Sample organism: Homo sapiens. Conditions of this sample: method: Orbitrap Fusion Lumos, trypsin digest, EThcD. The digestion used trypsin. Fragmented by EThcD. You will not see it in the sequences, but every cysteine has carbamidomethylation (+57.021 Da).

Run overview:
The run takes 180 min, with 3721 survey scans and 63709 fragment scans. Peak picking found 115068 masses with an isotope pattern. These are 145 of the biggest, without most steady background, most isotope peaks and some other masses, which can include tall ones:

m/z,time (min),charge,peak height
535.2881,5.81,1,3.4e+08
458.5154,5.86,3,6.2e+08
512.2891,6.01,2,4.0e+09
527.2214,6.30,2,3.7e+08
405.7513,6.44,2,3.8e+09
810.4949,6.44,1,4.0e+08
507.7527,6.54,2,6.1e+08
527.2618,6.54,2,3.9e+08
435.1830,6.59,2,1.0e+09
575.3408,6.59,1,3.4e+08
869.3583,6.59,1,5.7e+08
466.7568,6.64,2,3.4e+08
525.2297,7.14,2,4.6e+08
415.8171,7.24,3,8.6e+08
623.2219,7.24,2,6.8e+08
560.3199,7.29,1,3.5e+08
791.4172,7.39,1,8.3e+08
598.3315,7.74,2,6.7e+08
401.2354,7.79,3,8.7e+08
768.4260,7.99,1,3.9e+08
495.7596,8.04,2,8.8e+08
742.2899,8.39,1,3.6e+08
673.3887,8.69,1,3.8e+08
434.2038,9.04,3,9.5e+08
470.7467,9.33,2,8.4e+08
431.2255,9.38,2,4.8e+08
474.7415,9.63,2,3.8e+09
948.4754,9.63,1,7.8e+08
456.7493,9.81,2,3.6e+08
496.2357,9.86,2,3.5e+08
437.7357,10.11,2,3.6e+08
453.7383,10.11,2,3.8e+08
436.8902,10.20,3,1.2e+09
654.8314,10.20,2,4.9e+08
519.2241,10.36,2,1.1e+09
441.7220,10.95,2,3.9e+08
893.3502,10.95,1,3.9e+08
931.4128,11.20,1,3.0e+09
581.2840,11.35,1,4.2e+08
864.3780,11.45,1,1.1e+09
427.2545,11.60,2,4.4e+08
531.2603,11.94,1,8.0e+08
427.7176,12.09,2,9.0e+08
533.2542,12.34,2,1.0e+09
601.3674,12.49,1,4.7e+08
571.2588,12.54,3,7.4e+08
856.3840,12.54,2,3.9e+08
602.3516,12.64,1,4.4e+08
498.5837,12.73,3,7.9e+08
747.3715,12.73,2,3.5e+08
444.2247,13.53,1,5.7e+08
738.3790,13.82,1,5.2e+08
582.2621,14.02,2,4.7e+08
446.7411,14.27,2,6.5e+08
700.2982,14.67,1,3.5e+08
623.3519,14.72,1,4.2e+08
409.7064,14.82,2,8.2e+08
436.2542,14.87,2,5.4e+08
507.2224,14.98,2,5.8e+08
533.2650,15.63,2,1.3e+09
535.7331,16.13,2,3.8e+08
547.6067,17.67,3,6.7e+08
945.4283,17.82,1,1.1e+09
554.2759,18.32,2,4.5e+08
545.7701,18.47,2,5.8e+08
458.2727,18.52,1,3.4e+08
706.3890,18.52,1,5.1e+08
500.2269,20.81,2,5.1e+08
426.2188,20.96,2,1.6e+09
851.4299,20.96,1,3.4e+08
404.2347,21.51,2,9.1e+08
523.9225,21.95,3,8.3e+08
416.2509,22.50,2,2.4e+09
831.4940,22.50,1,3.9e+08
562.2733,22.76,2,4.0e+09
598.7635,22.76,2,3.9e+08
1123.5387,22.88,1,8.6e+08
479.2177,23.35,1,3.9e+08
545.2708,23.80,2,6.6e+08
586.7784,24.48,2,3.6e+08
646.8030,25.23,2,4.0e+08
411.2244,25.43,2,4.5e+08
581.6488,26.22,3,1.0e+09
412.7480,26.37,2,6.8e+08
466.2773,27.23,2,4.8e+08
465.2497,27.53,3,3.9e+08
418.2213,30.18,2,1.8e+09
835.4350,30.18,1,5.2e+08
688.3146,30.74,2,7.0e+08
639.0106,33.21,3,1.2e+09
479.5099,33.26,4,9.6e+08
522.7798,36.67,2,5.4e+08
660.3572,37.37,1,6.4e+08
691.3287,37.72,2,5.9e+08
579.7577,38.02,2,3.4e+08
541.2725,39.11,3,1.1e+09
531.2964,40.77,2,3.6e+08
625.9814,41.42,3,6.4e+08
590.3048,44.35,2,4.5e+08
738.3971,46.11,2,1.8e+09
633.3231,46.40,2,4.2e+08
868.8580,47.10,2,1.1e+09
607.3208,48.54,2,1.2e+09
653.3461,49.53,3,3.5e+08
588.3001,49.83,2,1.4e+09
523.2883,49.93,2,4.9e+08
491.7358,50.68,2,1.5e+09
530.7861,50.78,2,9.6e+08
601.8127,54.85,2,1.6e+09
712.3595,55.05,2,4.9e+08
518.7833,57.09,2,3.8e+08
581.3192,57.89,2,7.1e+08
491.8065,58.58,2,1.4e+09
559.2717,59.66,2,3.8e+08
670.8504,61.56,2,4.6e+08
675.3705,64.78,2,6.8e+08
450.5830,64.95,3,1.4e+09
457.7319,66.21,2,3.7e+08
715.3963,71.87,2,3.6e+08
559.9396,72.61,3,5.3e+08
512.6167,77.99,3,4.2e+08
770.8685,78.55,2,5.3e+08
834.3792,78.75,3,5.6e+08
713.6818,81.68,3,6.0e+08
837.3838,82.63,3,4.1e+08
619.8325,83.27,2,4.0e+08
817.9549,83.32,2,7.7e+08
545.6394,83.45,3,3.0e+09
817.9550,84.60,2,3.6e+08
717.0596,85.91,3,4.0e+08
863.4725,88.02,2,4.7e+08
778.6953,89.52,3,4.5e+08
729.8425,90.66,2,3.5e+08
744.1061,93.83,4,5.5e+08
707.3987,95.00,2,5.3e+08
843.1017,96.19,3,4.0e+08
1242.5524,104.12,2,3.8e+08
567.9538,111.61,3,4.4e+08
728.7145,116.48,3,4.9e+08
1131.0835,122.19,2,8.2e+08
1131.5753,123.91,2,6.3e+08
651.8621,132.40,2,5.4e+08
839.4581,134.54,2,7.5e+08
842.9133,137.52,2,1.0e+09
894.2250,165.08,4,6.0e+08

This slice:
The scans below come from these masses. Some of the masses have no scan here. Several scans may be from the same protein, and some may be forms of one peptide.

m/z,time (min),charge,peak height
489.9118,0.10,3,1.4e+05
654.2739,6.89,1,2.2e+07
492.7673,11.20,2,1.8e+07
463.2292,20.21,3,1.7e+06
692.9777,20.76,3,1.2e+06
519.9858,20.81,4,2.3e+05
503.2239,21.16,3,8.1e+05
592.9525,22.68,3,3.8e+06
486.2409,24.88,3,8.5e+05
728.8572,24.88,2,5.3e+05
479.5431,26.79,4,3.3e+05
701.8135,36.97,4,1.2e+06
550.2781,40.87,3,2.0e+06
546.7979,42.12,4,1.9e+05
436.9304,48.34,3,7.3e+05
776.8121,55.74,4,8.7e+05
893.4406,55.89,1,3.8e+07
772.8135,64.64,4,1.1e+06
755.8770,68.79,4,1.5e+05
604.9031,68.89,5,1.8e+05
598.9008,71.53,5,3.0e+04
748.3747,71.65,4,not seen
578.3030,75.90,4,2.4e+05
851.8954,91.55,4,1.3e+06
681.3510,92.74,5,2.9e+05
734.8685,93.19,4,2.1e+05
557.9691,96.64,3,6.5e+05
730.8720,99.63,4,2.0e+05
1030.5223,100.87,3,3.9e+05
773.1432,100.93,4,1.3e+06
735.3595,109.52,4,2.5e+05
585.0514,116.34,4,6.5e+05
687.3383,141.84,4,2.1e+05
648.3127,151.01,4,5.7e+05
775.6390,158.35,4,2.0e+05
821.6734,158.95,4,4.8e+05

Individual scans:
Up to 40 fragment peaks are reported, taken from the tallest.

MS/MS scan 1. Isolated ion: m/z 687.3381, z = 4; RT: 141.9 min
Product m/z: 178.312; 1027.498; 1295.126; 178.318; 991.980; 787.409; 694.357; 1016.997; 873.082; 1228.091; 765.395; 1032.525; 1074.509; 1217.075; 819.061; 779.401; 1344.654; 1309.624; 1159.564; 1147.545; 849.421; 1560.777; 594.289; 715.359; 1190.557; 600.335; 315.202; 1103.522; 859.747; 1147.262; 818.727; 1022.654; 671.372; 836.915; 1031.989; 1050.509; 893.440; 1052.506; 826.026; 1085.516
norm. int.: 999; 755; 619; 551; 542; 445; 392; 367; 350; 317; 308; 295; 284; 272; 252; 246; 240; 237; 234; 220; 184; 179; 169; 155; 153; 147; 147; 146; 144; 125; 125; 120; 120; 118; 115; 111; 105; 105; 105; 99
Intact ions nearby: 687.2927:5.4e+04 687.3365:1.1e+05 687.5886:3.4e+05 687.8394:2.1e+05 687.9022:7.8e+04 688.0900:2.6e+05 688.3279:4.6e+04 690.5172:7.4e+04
Ion assignments: 1027.498: z17(2+) | 1295.126: c21(2+) | 991.980: z16(2+) | 787.409: y13(2+) | 694.357: c5 | 1016.997: c16(2+) | 873.082: z21(3+) | 765.395: c6 | 1074.509: c17(2+) | 1217.075: c20(2+) | 819.061: z20(3+) 13C | 779.401: z13(2+) | 1159.564: c19(2+) | 849.421: c13(2+) | 1560.777: c12 | 594.289: z10(2+) | 715.359: z6 | 1190.557: c9 | 600.335: z5 | 315.202: z2 | 818.727: z20(3+) | 836.915: z14(2+) | 1050.509: z9
Putative IDs:
1. LYWVDAYFDKIEHSTFDGLDRR, 99%

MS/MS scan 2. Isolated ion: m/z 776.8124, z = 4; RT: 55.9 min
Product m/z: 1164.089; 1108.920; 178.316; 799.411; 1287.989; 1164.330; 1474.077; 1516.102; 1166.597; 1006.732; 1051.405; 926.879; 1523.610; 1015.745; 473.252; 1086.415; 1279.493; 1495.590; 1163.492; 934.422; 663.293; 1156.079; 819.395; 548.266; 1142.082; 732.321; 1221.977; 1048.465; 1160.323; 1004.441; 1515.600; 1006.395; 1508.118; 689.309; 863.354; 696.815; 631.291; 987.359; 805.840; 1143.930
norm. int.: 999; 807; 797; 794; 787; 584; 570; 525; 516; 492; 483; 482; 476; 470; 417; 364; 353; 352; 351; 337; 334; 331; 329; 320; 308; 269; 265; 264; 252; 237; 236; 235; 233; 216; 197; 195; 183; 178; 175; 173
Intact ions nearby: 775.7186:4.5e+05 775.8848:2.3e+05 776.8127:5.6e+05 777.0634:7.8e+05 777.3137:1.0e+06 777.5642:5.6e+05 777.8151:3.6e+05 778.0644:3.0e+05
Ion assignments: 1108.920: c18(2+) | 1287.989: c21(2+) | 1474.077: c24(2+) | 1006.732: z24(3+) 13C | 1051.405: c17(2+) | 1086.415: z18(2+) | 1163.492: c9 | 934.422: c7 | 663.293: c5 | 819.395: c6 | 548.266: c4 | 732.321: z12(2+) | 1221.977: z20(2+) | 1048.465: c8 | 1004.441: z8 | 1006.395: z24(3+) | 863.354: z14(2+) | 696.815: y11(2+) | 631.291: z10(2+) | 987.359: c16(2+) | 805.840: z13(2+) | 1143.930: z19(2+)
Putative IDs:
1. AWLCDRDNDCGDM(+15.99)SDEKDCPTQPFR, 99%

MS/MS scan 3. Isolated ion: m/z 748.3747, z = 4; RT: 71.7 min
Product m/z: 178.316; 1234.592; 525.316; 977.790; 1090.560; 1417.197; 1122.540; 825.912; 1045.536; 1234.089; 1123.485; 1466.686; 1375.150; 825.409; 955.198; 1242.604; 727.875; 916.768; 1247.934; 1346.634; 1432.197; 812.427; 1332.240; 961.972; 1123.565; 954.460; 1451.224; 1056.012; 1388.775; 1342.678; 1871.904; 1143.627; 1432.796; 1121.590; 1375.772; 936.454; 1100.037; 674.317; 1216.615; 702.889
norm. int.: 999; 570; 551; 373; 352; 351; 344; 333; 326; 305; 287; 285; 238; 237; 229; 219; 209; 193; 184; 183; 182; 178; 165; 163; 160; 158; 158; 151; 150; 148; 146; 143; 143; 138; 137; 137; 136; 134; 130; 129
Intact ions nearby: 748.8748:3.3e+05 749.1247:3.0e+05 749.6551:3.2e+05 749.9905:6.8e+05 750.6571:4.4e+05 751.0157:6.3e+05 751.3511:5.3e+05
Ion assignments: 1234.592: z22(2+) 13C | 525.316: c5 | 1417.197: c26(2+) | 825.912: z14(2+) 13C | 1234.089: z22(2+) | 825.409: z14(2+) | 916.768: z25(3+) | 812.427: c8 | 954.460: z26(3+) | 1342.678: c13 | 1216.615: c23(2+)
Putative IDs:
1. LIGHSSAECILSGNAAHWSTKPPICQR, 90%

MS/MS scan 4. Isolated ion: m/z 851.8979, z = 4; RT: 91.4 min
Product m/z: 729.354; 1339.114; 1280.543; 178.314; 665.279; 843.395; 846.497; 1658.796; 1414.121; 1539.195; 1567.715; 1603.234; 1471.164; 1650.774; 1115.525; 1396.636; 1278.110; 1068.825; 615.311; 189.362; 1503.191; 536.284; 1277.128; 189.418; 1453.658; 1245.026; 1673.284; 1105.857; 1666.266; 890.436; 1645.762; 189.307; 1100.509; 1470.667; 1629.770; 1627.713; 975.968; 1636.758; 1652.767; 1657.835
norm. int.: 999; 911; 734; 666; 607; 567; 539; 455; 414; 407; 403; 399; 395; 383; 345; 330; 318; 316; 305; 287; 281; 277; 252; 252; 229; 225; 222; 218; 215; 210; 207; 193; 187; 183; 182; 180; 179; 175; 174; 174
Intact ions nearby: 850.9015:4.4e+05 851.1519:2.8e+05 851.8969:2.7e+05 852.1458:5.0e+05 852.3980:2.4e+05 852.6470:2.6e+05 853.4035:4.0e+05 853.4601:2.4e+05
Ion assignments: 729.354: c7 | 1339.114: z24(2+) | 1280.543: c23(2+) | 843.395: c8 | 846.497: z8 | 1414.121: c26(2+) | 1539.195: c28(2+) | 1471.164: c27(2+) 13C | 1068.825: z29(3+) | 615.311: c6 | 1245.026: c22(2+) | 1470.667: c27(2+) | 1627.713: c15
Putative IDs:
1. SPAEVNNNPCLENNGGCSHLCFALPGLHTPK, 90%

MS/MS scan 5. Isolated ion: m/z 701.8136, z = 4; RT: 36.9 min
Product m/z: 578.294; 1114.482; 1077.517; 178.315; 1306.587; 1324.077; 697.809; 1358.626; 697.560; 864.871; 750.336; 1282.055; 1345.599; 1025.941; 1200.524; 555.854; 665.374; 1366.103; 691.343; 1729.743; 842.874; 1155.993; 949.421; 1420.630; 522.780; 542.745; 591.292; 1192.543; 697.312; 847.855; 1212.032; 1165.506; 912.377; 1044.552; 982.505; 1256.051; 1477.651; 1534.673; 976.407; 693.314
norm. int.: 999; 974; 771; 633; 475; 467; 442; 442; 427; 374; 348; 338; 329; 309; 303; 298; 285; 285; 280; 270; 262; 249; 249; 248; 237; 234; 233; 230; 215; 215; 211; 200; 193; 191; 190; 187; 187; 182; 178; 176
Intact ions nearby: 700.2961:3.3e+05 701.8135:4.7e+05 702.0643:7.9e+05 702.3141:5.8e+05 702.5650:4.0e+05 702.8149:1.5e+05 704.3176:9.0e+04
Ion assignments: 578.294: c5 | 1114.482: z19(2+) | 1077.517: c9 | 1306.587: c11 | 1324.077: c23(2+) | 697.809: precursor-NH3(4+) 13C | 697.560: precursor-NH3(4+) | 864.871: z15(2+) | 750.336: z13(2+) | 1282.055: z22(2+) | 1025.941: c18(2+) | 1200.524: z21(2+) | 1729.743: z15+H | 949.421: c8 | 1420.630: c12 | 1192.543: c10 | 697.312: precursor-H2O(4+) | 847.855: c15(2+) | 1212.032: c21(2+) | 912.377: c16(2+) | 982.505: z8 | 1477.651: c13 | 1534.673: c14 | 976.407: c17(2+) | 693.314: z12(2+)
Putative IDs:
1. QPYATNPCKDNNGGCEQVCVLSHR, 99%

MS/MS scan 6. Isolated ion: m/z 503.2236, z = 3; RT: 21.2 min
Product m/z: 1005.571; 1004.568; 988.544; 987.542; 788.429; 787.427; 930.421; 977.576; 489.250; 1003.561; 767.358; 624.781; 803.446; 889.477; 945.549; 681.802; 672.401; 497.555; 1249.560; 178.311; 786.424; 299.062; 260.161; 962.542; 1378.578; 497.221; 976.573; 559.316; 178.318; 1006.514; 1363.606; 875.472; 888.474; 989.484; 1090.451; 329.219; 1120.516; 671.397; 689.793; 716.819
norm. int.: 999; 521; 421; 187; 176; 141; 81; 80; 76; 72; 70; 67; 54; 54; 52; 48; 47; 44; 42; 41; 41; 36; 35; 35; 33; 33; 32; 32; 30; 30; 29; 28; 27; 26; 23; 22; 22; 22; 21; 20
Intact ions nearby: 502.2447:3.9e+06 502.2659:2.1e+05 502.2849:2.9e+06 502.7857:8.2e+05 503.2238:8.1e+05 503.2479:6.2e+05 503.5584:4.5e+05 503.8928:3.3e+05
Ion assignments: 930.421: c7 | 767.358: c6 | 624.781: z9(2+) | 681.802: z10(2+) | 497.555: precursor-H2O(3+) 13C | 1249.560: z9+H | 1378.578: c10 | 497.221: precursor-H2O(3+) | 1363.606: z10+H | 1090.451: c8 | 1120.516: z8+H | 689.793: c10(2+)
Putative IDs:
1. ENELTYYCCKK, 90%

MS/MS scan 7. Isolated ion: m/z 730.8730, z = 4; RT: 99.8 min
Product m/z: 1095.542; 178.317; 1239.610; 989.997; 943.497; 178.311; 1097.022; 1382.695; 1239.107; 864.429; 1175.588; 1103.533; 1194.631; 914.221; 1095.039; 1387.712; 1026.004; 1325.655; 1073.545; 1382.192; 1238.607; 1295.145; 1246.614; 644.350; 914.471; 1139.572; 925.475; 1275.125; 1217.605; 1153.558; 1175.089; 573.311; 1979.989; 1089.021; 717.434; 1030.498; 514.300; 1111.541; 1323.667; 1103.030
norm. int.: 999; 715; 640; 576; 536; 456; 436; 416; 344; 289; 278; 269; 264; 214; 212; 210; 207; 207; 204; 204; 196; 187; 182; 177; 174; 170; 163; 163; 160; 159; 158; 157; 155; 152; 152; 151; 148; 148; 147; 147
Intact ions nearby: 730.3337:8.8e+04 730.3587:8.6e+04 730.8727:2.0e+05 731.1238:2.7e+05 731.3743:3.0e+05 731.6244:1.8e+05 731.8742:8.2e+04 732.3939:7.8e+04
Ion assignments: 1239.610: c23(2+) | 989.997: c18(2+) | 943.497: z9 | 1382.695: c26(2+) 13C | 1239.107: z23(2+) 13C | 864.429: z15(2+) | 1175.588: c22(2+) 13C | 1103.533: z20(2+) 13C | 1194.631: c12 | 1325.655: c25(2+) | 1073.545: z10+H | 1382.192: c26(2+) | 1238.607: z23(2+) | 1295.145: z24(2+) | 1246.614: y23(2+) | 644.350: z6 | 1139.572: c21(2+) | 925.475: c17(2+) | 1275.125: c24(2+) | 1153.558: z21(2+) | 1175.089: c22(2+) | 573.311: z5 | 717.434: c7 | 1323.667: c13 | 1103.030: z20(2+)
Putative IDs:
1. MLALGITGPEGHELCRPEAVEAEATLR, 99%

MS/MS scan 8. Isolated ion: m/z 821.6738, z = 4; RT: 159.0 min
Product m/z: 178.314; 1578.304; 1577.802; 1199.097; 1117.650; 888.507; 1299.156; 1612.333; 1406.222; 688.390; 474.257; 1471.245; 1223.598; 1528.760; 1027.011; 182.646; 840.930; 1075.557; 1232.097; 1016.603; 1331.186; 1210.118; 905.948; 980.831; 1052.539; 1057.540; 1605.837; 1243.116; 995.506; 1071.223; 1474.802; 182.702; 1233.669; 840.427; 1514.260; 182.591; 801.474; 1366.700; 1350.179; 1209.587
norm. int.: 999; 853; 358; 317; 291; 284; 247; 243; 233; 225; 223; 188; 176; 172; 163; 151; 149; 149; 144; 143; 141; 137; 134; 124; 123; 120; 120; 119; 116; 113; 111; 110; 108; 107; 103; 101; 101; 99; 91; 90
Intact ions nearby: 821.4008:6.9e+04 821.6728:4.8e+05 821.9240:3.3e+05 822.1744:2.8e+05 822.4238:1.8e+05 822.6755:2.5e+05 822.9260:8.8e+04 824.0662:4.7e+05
Ion assignments: 1578.304: c27(2+) 13C | 1577.802: c27(2+) | 1199.097: z20(2+) | 1117.650: c10 | 888.507: c8 | 1299.156: z22(2+) | 1406.222: z24(2+) | 688.390: c6 | 474.257: c4 | 1027.011: z17(2+) | 840.930: z14(2+) 13C | 1016.603: c9 | 1331.186: c23(2+) | 1210.118: c21(2+) | 905.948: z15(2+) | 980.831: z25(3+) | 1605.837: c14 | 995.506: z8 | 1474.802: c13 | 840.427: z14(2+) | 801.474: c7 | 1366.700: c24(2+)
Putative IDs:
1. VLDELTLSKTDLEMQIESLNEELAYMKK, 99%

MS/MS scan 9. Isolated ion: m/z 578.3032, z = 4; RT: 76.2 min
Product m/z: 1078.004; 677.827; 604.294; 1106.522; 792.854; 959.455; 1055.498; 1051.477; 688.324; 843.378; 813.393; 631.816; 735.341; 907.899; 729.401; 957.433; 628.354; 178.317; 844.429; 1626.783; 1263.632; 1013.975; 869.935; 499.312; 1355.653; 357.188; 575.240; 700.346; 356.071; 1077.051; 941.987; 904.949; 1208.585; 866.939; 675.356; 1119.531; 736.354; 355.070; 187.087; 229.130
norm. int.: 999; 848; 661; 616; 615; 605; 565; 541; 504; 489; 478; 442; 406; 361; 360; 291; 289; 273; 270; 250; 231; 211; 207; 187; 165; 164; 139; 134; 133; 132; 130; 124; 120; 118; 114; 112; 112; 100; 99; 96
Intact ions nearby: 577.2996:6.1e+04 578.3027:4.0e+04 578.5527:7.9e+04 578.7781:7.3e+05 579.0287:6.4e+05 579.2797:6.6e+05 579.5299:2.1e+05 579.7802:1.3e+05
Ion assignments: 1077.051: c21(2+) | 941.987: c18(2+) | 675.356: z13(2+)
Putative IDs:
1. IKPDGSSLM(+15.99)NIVTHGIGENGVR, 60%

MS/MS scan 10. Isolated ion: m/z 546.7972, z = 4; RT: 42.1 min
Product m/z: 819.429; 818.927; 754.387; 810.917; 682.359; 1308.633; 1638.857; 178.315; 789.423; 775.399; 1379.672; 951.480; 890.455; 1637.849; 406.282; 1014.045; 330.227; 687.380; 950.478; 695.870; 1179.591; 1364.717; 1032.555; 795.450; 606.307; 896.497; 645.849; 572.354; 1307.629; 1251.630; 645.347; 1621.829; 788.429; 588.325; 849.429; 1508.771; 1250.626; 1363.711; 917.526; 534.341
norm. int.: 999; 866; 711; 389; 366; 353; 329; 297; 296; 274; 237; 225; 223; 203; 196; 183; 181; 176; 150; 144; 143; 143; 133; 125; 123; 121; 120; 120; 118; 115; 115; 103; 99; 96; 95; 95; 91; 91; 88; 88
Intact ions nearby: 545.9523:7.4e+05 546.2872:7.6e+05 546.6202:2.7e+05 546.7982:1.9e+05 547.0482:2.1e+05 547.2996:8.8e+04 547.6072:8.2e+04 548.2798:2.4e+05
Ion assignments: 890.455: z16(2+) | 406.282: c3 | 1014.045: c18(2+) | 695.870: c12(2+) | 795.450: z7 | 896.497: z8 | 645.849: c11(2+) 13C | 645.347: c11(2+) | 588.325: c10(2+) | 534.341: c4
Putative IDs:
1. KIFQASKEPENTEPPTVIR, 90%

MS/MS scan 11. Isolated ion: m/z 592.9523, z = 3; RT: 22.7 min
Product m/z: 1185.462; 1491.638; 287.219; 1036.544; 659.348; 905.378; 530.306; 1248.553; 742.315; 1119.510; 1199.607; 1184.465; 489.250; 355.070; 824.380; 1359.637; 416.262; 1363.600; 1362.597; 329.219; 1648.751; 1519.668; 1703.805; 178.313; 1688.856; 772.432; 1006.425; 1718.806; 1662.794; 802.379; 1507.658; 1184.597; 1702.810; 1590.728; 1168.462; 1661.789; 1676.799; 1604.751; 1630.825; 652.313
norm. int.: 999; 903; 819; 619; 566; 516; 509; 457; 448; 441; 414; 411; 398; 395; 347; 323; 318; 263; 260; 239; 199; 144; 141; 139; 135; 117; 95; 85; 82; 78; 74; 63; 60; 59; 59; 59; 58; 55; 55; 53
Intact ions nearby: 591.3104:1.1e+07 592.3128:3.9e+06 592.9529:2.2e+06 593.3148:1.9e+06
Relative to scan 6, this peptide measures about 269.19 Da heavier. Shifted by that mass, divided by the ion's charge: that scan's c6 to 1036.544 (c8 here), c7 to 1199.607 (c9 here), c8 to 1359.637 (c10 here), c10(2+) to 824.380 (c12(2+) here).
Ion assignments: 1491.638: z11 | 287.219: c2 | 1036.544: c8 | 659.348: c5 | 905.378: z6 | 530.306: c4 | 1248.553: z9 | 742.315: z5 | 1119.510: z8 | 1199.607: c9 | 824.380: c12(2+) | 1359.637: c10 | 416.262: c3 | 1363.600: z10+H | 1362.597: z10 | 1648.751: z12+H | 1519.668: c11 | 772.432: c6 | 1006.425: z7 | 1507.658: y11
Putative IDs:
1. LRENELTYYCCKK, 99%

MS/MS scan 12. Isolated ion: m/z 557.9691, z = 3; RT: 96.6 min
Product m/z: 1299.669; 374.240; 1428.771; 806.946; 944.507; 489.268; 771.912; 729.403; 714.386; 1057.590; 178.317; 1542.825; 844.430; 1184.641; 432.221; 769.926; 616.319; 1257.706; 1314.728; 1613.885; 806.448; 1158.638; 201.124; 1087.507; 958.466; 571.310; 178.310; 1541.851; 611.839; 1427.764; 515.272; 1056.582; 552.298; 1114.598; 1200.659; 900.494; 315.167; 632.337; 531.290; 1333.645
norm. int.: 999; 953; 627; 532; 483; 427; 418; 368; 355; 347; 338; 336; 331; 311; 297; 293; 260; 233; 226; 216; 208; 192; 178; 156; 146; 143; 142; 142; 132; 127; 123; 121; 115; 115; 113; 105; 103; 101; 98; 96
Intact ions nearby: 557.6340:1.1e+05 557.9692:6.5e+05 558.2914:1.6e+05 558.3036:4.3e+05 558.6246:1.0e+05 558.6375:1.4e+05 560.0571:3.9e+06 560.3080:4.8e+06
Ion assignments: no assignments
Putative IDs: no confident match

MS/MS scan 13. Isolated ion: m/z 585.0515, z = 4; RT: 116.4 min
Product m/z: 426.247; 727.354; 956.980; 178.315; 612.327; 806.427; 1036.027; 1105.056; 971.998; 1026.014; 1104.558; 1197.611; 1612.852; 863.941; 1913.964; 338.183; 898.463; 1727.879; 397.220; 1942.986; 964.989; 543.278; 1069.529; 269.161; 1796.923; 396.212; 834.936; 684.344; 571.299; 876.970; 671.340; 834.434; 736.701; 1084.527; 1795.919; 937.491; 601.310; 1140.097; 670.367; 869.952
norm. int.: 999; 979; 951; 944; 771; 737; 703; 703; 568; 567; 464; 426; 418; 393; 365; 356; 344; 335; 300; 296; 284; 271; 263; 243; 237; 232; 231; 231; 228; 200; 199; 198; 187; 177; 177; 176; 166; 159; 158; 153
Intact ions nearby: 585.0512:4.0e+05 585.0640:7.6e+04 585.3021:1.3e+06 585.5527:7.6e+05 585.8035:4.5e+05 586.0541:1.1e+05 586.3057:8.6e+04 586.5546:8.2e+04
Ion assignments: 426.247: c4 | 727.354: c6 | 956.980: z18(2+) | 612.327: c5 | 806.427: z16(2+) | 1036.027: c20(2+) | 1105.056: c21(2+) 13C | 971.998: c19(2+) | 1104.558: c21(2+) | 1197.611: c10 | 1612.852: z16+H | 863.941: z17(2+) | 1913.964: z18+H | 898.463: c18(2+) | 1727.879: z17+H | 397.220: z3+H | 1942.986: c19 | 964.989: y18(2+) | 543.278: z4 | 269.161: z2+H | 1796.923: c18 13C | 396.212: z3 | 834.936: c16(2+) 13C | 571.299: z12(2+) | 671.340: z6 | 834.434: c16(2+) | 736.701: c21(3+) | 1084.527: c9 | 1795.919: c18 | 937.491: c8 | 601.310: z5+H | 869.952: c17(2+)
Putative IDs:
1. LASHWDLPM(+15.99)LSAGALAAGFQHK, 99%

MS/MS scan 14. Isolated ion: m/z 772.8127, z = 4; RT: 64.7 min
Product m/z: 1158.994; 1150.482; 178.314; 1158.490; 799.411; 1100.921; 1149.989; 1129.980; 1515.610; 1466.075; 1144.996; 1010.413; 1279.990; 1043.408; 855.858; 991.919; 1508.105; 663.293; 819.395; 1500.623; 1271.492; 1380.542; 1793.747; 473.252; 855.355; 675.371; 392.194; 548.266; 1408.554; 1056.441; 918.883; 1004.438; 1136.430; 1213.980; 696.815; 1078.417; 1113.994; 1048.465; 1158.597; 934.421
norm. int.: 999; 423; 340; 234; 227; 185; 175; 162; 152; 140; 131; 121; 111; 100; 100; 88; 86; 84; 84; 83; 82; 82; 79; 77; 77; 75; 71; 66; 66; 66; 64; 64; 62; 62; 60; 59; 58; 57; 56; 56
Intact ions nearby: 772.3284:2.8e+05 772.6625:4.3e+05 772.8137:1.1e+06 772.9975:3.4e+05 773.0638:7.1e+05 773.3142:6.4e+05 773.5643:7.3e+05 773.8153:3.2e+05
Relative to scan 2, this peptide measures about 16.00 Da lighter. Shared peaks include scan 2's c4, c5, c6, c7, c8, y11(2+) and z8. Shifted by that mass, divided by the ion's charge: scan 2's c17(2+) to 1043.408, c18(2+) to 1100.921, c21(2+) to 1279.990, c24(2+) to 1466.075, z14(2+) to 855.355.
Ion assignments: 1100.921: c18(2+) | 1466.075: c24(2+) | 1279.990: c21(2+) | 1043.408: c17(2+) | 855.858: z14(2+) 13C | 663.293: c5 | 819.395: c6 | 1380.542: c11 | 855.355: z14(2+) | 548.266: c4 | 1004.438: z8 | 1213.980: z20(2+) | 696.815: y11(2+) | 1078.417: z18(2+) | 1048.465: c8 | 934.421: c7
Putative IDs:
1. AWLCDRDNDCGDMSDEKDCPTQPFR, 90%

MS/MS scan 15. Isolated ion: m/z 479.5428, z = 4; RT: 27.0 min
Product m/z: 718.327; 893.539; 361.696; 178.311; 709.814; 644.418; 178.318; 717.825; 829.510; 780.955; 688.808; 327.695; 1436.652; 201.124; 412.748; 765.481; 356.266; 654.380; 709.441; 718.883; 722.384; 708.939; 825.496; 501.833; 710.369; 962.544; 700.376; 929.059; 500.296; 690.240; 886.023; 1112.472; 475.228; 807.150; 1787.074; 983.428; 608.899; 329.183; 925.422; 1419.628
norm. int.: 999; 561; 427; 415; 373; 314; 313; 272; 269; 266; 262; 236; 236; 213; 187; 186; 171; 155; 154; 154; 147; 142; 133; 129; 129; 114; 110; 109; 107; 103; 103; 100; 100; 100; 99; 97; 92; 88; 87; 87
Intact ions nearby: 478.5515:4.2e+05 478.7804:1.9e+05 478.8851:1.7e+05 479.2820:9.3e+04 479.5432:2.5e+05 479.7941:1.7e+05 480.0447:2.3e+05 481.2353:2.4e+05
Ion assignments: 893.539: c16(2+) | 644.418: c12(2+) | 829.510: c15(2+) | 780.955: z14(2+) | 765.481: c14(2+) | 356.266: c3 | 654.380: z12(2+) | 709.441: c13(2+) 13C | 708.939: c13(2+) | 501.833: c9(2+) | 700.376: z6 | 500.296: z4 | 886.023: z16(2+) | 608.899: c11(2+)
Putative IDs:
1. KIPRPKPAPLTAEIQQK, 99%

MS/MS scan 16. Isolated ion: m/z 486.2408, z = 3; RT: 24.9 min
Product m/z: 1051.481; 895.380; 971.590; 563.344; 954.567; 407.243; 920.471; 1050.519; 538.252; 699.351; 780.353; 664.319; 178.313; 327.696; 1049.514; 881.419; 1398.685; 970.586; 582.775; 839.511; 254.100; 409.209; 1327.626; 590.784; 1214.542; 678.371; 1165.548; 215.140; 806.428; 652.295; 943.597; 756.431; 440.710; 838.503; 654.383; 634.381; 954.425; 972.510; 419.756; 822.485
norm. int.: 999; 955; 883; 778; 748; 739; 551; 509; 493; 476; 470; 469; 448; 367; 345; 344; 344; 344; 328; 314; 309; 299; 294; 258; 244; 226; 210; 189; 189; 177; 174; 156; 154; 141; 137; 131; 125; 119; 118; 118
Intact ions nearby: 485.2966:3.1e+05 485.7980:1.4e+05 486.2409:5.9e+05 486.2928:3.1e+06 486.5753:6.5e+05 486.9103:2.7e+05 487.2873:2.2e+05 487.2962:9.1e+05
Ion assignments: 1051.481: c8 | 895.380: c7 | 563.344: z4 | 407.243: z3 | 920.471: z7 | 1050.519: z8+H | 538.252: c4 | 780.353: c6 | 664.319: c10(2+) | 1049.514: z8 | 582.775: z9(2+) | 409.209: c3 | 1327.626: c10 | 590.784: y9(2+) | 1214.542: c9 | 678.371: z5 | 1165.548: z9+H | 806.428: z6 | 652.295: c5
Putative IDs:
1. YIDENQDRYIK, 99%

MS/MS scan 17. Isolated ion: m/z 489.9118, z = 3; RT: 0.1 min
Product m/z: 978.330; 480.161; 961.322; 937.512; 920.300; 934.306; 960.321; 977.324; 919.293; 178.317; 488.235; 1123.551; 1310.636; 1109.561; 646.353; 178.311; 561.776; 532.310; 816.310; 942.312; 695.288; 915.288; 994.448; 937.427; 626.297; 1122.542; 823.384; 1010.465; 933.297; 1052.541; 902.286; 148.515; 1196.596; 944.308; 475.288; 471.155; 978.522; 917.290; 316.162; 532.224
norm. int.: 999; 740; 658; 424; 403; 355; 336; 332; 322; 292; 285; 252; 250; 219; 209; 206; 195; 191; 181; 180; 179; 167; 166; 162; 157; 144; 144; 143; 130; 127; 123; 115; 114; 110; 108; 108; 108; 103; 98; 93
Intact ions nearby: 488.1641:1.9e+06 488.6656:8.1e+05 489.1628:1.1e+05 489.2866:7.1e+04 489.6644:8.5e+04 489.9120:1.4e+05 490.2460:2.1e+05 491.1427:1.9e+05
Ion assignments: 937.512: c8 | 1123.551: z10+H | 1310.636: c12 | 1109.561: c10 | 646.353: c6 | 561.776: z10(2+) | 532.310: c5 | 695.288: z6 | 994.448: z9 | 937.427: z8 | 626.297: z11(2+) | 1122.542: z10 | 823.384: z7 | 1010.465: y9 | 1052.541: c9 | 1196.596: c11 | 475.288: c4 | 532.224: z5
Putative IDs:
1. TVEKGNKYDGSNR, 99%

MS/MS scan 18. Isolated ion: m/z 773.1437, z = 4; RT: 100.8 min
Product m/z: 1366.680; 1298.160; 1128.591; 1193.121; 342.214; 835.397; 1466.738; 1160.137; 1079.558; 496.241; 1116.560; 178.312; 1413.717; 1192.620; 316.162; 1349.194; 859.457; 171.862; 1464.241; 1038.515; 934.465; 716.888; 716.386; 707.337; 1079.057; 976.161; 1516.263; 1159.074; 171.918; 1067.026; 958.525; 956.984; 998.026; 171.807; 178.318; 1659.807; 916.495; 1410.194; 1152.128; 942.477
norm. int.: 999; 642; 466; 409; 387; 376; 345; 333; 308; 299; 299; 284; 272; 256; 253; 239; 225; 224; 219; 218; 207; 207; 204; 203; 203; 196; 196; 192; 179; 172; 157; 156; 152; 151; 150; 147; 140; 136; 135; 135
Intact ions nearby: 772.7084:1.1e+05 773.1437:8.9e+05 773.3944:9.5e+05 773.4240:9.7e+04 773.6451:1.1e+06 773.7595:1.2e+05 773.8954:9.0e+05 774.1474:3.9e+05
Ion assignments: 1366.680: c23(2+) | 1298.160: c22(2+) | 1128.591: z19(2+) | 1193.121: z20(2+) 13C | 835.397: c7 | 1466.738: c25(2+) | 1079.558: z18(2+) 13C | 496.241: c4 | 1116.560: c19(2+) | 1192.620: z20(2+) | 859.457: z7 | 1038.515: c17(2+) | 934.465: c8 | 716.888: z12(2+) 13C | 716.386: z12(2+) | 707.337: c6 | 1079.057: z18(2+) | 976.161: z25(3+) | 1067.026: c18(2+) | 958.525: z8 | 956.984: c16(2+) | 1659.807: c14 | 1410.194: c24(2+) | 942.477: z24(3+)
Putative IDs:
1. FTETNPQVYYQASLRPYGVTVYHSLR, 99%

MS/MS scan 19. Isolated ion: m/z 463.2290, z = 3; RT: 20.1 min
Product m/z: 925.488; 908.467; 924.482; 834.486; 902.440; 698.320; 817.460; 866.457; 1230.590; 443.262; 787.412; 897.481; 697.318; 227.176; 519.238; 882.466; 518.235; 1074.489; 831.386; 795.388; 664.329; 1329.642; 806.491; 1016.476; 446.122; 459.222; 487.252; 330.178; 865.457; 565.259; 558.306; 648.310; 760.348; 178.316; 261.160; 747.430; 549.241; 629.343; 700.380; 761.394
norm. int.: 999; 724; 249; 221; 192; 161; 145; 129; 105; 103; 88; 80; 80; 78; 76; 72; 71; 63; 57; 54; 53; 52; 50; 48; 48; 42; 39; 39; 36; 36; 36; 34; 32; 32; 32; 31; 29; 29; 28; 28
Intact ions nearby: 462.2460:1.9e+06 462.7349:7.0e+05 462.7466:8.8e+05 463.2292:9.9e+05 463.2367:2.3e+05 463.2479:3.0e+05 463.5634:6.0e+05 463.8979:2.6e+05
Ion assignments: 565.259: z10(2+)
Putative IDs:
1. LENSHFENGRGK, 35%

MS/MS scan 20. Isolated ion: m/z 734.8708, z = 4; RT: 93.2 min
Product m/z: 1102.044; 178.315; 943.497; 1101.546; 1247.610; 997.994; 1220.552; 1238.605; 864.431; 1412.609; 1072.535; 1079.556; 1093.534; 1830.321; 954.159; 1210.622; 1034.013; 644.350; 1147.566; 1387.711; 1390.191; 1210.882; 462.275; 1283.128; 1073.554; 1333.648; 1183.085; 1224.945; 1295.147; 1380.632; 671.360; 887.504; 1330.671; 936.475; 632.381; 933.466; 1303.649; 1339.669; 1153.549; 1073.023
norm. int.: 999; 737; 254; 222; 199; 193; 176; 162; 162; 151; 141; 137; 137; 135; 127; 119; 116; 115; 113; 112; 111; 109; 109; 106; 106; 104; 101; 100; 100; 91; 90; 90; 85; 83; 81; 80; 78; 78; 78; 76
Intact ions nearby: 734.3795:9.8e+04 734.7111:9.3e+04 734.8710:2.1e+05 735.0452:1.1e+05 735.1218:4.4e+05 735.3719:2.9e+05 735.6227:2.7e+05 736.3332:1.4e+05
Against scan 7, this peptide measures about 15.99 Da heavier. Recurring here: scan 7's z6, z9, z15(2+), z21(2+), z23(2+) and z24(2+). Moved by the same mass, divided by the ion's charge: that scan's c12 to 1210.622, c13 to 1339.669, c17(2+) to 933.466, c18(2+) to 997.994, c21(2+) to 1147.566.
Ion assignments: 943.497: z9 | 1247.610: c23(2+) | 997.994: c18(2+) | 1238.605: z23(2+) | 864.431: z15(2+) | 1072.535: z10 | 1210.622: c12 | 644.350: z6 | 1147.566: c21(2+) | 1390.191: c26(2+) | 462.275: c4 | 1283.128: c24(2+) | 1073.554: z10+H | 1333.648: c25(2+) | 1183.085: c22(2+) | 1295.147: z24(2+) | 671.360: y12(2+) | 887.504: c9 | 1330.671: z25(2+) | 632.381: c6 | 933.466: c17(2+) | 1339.669: c13 | 1153.549: z21(2+)
Putative IDs:
1. M(+15.99)LALGITGPEGHELCRPEAVEAEATLR, 99%

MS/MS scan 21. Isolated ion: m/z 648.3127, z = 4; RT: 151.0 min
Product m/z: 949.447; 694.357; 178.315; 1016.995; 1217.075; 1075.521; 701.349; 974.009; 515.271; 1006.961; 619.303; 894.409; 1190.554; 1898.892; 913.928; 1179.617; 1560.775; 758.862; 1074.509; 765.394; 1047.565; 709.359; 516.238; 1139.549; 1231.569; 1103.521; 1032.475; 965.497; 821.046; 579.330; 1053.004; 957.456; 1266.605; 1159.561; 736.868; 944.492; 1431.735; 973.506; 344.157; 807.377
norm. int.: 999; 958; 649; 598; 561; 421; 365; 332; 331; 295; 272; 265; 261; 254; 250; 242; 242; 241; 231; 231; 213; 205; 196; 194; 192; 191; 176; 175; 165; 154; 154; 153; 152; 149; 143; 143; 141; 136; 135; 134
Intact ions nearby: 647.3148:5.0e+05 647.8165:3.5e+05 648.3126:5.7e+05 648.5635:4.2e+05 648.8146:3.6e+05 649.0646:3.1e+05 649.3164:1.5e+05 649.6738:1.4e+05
Compared with scan 1, this peptide measures about 156.10 Da lighter. Recurring here: that scan's c5, c6, c9, c12, c16(2+), c17(2+), c19(2+) and c20(2+). Shifted by that mass, divided by the ion's charge: scan 1's y13(2+) to 709.359 (y12(2+) here), z9 to 894.409 (z8 here), z10(2+) to 516.238 (z9(2+) here), z13(2+) to 701.349 (z12(2+) here), z14(2+) to 758.862 (z13(2+) here).
Ion assignments: 949.447: z16(2+) | 694.357: c5 | 1016.995: c16(2+) | 1217.075: c20(2+) | 1075.521: c8 | 701.349: z12(2+) | 1006.961: z17(2+) | 894.409: z8 | 1190.554: c9 | 1898.892: z16+H | 913.928: z15(2+) | 1560.775: c12 | 758.862: z13(2+) | 1074.509: c17(2+) | 765.394: c6 | 709.359: y12(2+) | 516.238: z9(2+) | 1032.475: z9+H | 821.046: z20(3+) | 579.330: c4 | 957.456: y16(2+) | 1159.561: c19(2+) | 1431.735: c11 | 807.377: z7
Putative IDs:
1. LYWVDAYFDKIEHSTFDGLDR, 99%

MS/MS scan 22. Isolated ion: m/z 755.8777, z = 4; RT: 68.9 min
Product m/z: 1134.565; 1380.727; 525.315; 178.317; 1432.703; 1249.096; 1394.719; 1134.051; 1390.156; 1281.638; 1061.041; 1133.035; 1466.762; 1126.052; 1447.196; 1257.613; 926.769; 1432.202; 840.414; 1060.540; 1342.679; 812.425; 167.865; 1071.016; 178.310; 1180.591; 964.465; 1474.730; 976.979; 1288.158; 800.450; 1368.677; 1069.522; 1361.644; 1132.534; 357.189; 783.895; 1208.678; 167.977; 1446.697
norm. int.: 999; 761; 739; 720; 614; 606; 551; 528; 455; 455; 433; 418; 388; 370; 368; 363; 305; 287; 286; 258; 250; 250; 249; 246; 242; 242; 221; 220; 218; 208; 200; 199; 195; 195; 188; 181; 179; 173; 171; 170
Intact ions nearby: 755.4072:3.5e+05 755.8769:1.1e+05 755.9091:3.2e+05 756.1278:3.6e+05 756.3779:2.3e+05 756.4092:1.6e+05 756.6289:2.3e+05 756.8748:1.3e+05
Ion assignments: 1134.565: c21(2+) | 525.315: c5 | 1432.703: c26(2+) 13C | 1249.096: z22(2+) | 1126.052: b21(2+) | 926.769: z25(3+) | 1432.202: c26(2+) | 840.414: z14(2+) | 1342.679: c13 | 812.425: c8 | 964.465: z26(3+) | 1288.158: c24(2+)
Putative IDs:
1. LIGHSSAECILSGNTAHWSTKPPICQR, 90%

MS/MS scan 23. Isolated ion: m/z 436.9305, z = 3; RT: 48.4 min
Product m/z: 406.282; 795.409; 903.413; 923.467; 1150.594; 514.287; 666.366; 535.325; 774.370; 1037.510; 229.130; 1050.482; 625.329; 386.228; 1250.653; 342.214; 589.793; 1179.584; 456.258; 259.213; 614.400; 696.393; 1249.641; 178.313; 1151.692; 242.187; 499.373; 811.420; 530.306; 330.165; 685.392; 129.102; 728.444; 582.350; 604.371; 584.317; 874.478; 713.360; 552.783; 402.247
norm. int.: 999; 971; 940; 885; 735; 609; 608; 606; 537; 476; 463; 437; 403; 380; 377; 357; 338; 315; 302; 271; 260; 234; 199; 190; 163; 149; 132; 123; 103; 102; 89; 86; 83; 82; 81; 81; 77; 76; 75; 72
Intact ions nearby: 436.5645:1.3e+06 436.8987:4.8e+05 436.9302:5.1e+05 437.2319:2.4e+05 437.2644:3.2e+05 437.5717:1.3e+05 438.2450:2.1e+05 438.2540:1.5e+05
Ion assignments: 386.228: z3 | 614.400: c5 | 696.393: z6 | 1151.692: c10 | 499.373: c4 | 811.420: z7 | 728.444: c6 | 582.350: z5 | 402.247: y3
Putative IDs:
1. IVLRDNVPNLR, 90%

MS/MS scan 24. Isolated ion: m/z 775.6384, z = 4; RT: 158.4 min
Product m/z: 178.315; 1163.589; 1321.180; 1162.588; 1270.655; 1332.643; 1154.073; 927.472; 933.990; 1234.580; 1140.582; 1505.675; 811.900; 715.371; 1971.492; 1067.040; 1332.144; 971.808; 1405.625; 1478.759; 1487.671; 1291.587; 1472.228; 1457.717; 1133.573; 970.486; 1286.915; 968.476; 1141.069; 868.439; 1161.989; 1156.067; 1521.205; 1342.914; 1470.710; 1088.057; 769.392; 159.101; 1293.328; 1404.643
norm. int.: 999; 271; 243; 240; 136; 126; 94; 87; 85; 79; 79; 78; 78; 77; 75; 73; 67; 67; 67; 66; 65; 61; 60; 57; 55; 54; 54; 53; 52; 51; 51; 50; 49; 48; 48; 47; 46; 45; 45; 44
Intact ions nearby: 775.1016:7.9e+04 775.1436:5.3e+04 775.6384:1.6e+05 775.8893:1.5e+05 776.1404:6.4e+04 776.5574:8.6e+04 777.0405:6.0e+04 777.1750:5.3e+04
Ion assignments: 1321.180: c23(2+) | 1270.655: c22(2+) | 1332.643: z22(2+) 13C | 927.472: c8 | 933.990: c17(2+) | 1234.580: z9 | 811.900: z13(2+) | 1067.040: c19(2+) | 1332.144: z22(2+) | 971.808: z24(3+) | 1478.759: c13 | 970.486: z16(2+) | 968.476: z7 | 868.439: z14(2+) | 159.101: z1
Putative IDs:
1. LGHIEQMTHPFGLAIFGEHLFFTDWR, 90%

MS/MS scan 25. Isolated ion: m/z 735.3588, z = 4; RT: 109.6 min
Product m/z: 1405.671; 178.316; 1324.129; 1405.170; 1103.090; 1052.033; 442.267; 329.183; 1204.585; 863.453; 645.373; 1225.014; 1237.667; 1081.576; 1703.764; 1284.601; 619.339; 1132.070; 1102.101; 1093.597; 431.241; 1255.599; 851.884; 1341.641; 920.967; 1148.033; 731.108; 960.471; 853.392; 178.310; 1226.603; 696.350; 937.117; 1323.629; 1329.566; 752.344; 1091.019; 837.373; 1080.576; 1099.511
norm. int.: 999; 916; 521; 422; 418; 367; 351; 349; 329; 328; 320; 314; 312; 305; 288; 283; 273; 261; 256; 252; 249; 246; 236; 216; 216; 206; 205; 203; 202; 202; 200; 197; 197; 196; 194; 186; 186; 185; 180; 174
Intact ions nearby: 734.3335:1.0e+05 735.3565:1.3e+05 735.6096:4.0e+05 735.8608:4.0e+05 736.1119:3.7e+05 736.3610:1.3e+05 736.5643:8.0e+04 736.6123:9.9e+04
Ion assignments: 1405.671: c23(2+) 13C | 1324.129: z22(2+) 13C | 1405.170: c23(2+) | 1052.033: c17(2+) | 1204.585: c20(2+) | 863.453: c14(2+) | 645.373: c5 | 1237.667: c10 | 1703.764: z14+H | 1284.601: c21(2+) | 619.339: c10(2+) | 431.241: c3 | 851.884: z14(2+) | 920.967: c15(2+) | 1148.033: z19(2+) | 731.108: precursor-NH3(4+) | 853.392: y7 | 937.117: c23(3+) | 1323.629: z22(2+) | 1329.566: z11 | 752.344: y6 | 837.373: z7 | 1099.511: z9
Putative IDs:
1. LYHITDQVHLYPIDDVYTGM(+15.99)CLQK, 99%

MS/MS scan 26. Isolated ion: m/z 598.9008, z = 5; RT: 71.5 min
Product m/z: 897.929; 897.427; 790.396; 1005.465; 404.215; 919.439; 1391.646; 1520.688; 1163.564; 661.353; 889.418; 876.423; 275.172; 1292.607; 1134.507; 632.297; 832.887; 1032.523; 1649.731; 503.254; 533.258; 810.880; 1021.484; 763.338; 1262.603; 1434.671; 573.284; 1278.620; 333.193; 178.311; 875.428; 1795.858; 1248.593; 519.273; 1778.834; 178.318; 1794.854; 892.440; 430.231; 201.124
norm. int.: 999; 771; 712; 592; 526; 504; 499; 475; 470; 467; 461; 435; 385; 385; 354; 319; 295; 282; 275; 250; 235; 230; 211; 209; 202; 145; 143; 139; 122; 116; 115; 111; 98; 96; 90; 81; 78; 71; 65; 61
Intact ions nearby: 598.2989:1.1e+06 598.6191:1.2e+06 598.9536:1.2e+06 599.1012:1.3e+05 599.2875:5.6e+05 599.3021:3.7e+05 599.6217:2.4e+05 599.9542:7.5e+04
Ion assignments: 897.929: z16(2+) 13C | 897.427: z16(2+)
Putative IDs:
1. LIGHSSAECILSGNAAHWSTKPPICQR, 60%

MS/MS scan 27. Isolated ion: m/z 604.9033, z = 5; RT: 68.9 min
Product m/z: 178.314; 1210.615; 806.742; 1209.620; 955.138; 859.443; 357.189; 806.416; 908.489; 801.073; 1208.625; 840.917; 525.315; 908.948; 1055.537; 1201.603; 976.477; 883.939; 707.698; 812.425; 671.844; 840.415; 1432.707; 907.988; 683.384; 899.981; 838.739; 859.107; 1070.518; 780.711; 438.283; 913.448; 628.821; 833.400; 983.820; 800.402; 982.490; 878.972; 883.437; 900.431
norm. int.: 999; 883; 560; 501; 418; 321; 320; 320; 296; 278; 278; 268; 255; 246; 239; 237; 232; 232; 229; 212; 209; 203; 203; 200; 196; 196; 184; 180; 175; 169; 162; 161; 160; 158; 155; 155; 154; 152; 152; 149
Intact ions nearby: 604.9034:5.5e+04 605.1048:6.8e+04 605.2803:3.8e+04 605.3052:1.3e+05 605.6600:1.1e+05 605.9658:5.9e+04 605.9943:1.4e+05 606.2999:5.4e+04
The same neutral mass as scan 22, at another charge and at about the same time. Recurring here: scan 22's c5, c8 and z14(2+).
Ion assignments: 955.138: c26(3+) | 859.443: c24(3+) 13C | 840.917: z14(2+) 13C | 525.315: c5 | 976.477: c18(2+) | 883.939: c17(2+) 13C | 812.425: c8 | 671.844: c13(2+) | 840.415: z14(2+) | 683.384: c7 | 859.107: c24(3+) | 1070.518: c20(2+) | 438.283: c4 | 628.821: z10(2+) | 883.437: c17(2+)
Putative IDs:
1. LIGHSSAECILSGNTAHWSTKPPICQR, 90%

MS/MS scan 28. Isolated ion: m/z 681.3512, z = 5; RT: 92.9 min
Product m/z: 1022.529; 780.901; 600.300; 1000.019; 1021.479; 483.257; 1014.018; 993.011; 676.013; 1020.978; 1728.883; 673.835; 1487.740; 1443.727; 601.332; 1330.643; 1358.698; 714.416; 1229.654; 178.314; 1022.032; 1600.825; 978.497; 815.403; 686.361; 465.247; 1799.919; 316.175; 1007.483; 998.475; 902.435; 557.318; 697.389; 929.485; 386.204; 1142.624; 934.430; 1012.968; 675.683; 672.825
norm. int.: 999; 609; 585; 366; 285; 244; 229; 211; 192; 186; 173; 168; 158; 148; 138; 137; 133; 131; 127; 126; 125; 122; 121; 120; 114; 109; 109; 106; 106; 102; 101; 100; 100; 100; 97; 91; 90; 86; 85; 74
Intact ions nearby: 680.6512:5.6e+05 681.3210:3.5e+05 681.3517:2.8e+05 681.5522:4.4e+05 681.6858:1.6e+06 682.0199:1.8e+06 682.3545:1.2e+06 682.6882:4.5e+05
Ion assignments: 483.257: y12(3+) | 1600.825: y27-NH3(2+) | 978.497: b17(2+)
Putative IDs:
1. ANKFTETNPQVYYQASLRPYGVTVYHSLR, 60%

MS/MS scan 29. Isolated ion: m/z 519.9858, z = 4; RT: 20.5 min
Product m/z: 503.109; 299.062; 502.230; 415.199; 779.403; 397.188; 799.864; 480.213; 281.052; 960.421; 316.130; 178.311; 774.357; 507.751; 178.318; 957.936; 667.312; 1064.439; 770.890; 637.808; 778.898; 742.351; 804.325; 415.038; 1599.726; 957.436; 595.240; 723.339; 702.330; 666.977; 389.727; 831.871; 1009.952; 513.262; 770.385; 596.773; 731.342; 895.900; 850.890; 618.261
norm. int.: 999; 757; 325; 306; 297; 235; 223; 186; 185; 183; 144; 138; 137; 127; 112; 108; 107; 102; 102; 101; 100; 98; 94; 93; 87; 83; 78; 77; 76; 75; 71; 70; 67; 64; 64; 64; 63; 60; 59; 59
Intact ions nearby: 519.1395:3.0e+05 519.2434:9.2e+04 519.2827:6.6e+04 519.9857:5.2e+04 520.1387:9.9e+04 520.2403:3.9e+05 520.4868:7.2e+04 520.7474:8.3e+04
Ion assignments: 415.199: y3-NH3 | 799.864: z13(2+) | 480.213: c4 | 960.421: c16(2+) | 774.357: c13(2+) | 507.751: c8(2+) | 957.936: z16(2+) 13C | 1064.439: z9 | 637.808: c10(2+) | 742.351: z12(2+) | 804.325: z7 | 1599.726: z13+H | 957.436: z16(2+) | 595.240: c5 | 723.339: c6 | 702.330: c11(2+) | 831.871: c14(2+) | 596.773: z10(2+) | 895.900: c15(2+) | 618.261: z5
Putative IDs:
1. M(+15.99)DVTDKYKYPEGSDQER, 99%

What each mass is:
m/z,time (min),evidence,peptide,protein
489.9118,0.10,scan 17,TVEKGNKYDGSNR,LRP2
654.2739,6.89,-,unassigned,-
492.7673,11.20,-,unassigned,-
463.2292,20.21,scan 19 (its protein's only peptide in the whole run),LENSHFENGRGK (only a guess),"SEMA3A, if the peptide is right (rests on one peptide)"
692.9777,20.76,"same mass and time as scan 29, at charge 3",M(+15.99)DVTDKYKYPEGSDQER,TGM3
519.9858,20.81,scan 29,M(+15.99)DVTDKYKYPEGSDQER,TGM3
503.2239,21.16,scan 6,ENELTYYCCKK,CD59
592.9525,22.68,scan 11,LRENELTYYCCKK,CD59
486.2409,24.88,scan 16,YIDENQDRYIK,CNDP2
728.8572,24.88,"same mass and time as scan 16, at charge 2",YIDENQDRYIK,CNDP2
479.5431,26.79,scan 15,KIPRPKPAPLTAEIQQK,CTSC
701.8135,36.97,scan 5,QPYATNPCKDNNGGCEQVCVLSHR,LRP2
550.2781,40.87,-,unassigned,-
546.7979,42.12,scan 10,KIFQASKEPENTEPPTVIR,LRP2
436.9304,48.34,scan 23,IVLRDNVPNLR,LRP2
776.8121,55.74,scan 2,AWLCDRDNDCGDM(+15.99)SDEKDCPTQPFR,LRP2
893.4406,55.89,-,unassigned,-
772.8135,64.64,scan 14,AWLCDRDNDCGDMSDEKDCPTQPFR,LRP2
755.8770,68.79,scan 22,LIGHSSAECILSGNTAHWSTKPPICQR,CR1
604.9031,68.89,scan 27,LIGHSSAECILSGNTAHWSTKPPICQR,CR1
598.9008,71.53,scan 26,LIGHSSAECILSGNAAHWSTKPPICQR (uncertain),"CR1, if the peptide is right"
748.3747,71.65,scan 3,LIGHSSAECILSGNAAHWSTKPPICQR,CR1
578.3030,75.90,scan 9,IKPDGSSLM(+15.99)NIVTHGIGENGVR (uncertain),"LRP2, if the peptide is right"
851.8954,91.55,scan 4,SPAEVNNNPCLENNGGCSHLCFALPGLHTPK,LRP2
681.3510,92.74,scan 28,ANKFTETNPQVYYQASLRPYGVTVYHSLR (uncertain),"LRP2, if the peptide is right"
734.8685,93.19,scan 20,M(+15.99)LALGITGPEGHELCRPEAVEAEATLR,DPYS
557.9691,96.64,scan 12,unassigned,-
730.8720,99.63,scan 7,MLALGITGPEGHELCRPEAVEAEATLR,DPYS
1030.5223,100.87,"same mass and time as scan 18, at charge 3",FTETNPQVYYQASLRPYGVTVYHSLR,LRP2
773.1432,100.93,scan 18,FTETNPQVYYQASLRPYGVTVYHSLR,LRP2
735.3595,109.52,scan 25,LYHITDQVHLYPIDDVYTGM(+15.99)CLQK,B3GNT2
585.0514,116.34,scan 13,LASHWDLPM(+15.99)LSAGALAAGFQHK,NPR3
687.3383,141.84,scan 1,LYWVDAYFDKIEHSTFDGLDRR,LRP2
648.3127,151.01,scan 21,LYWVDAYFDKIEHSTFDGLDR,LRP2
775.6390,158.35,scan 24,LGHIEQMTHPFGLAIFGEHLFFTDWR,LRP2
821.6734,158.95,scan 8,VLDELTLSKTDLEMQIESLNEELAYMKK,"KRT13 (or a close relative), a contaminant"

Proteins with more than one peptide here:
- Scans 1, 2, 4, 5, 10, 14, 17, 18, 21, 23 and 24: 10 peptides of Low-density lipoprotein receptor-related protein 2 (LRP2, P98164). These scans cover residues 630-679, 884-905, 907-932, 1287-1311, 1995-2005, 2299-2317, 2337-2367 and 3429-3441 of its 4655 residues. Scans 9 and 28 may belong here too.
- Scans 3, 22 and 27: 2 peptides of Complement receptor type 1 (CR1, P17927). These scans cover residues 587-613 and 1037-1063 of its 2039 residues. Scan 26 may belong here too.
- Scans 6 and 11: 2 peptides of CD59 glycoprotein (CD59, P13987). These scans cover residues 79-91 of its 128 residues.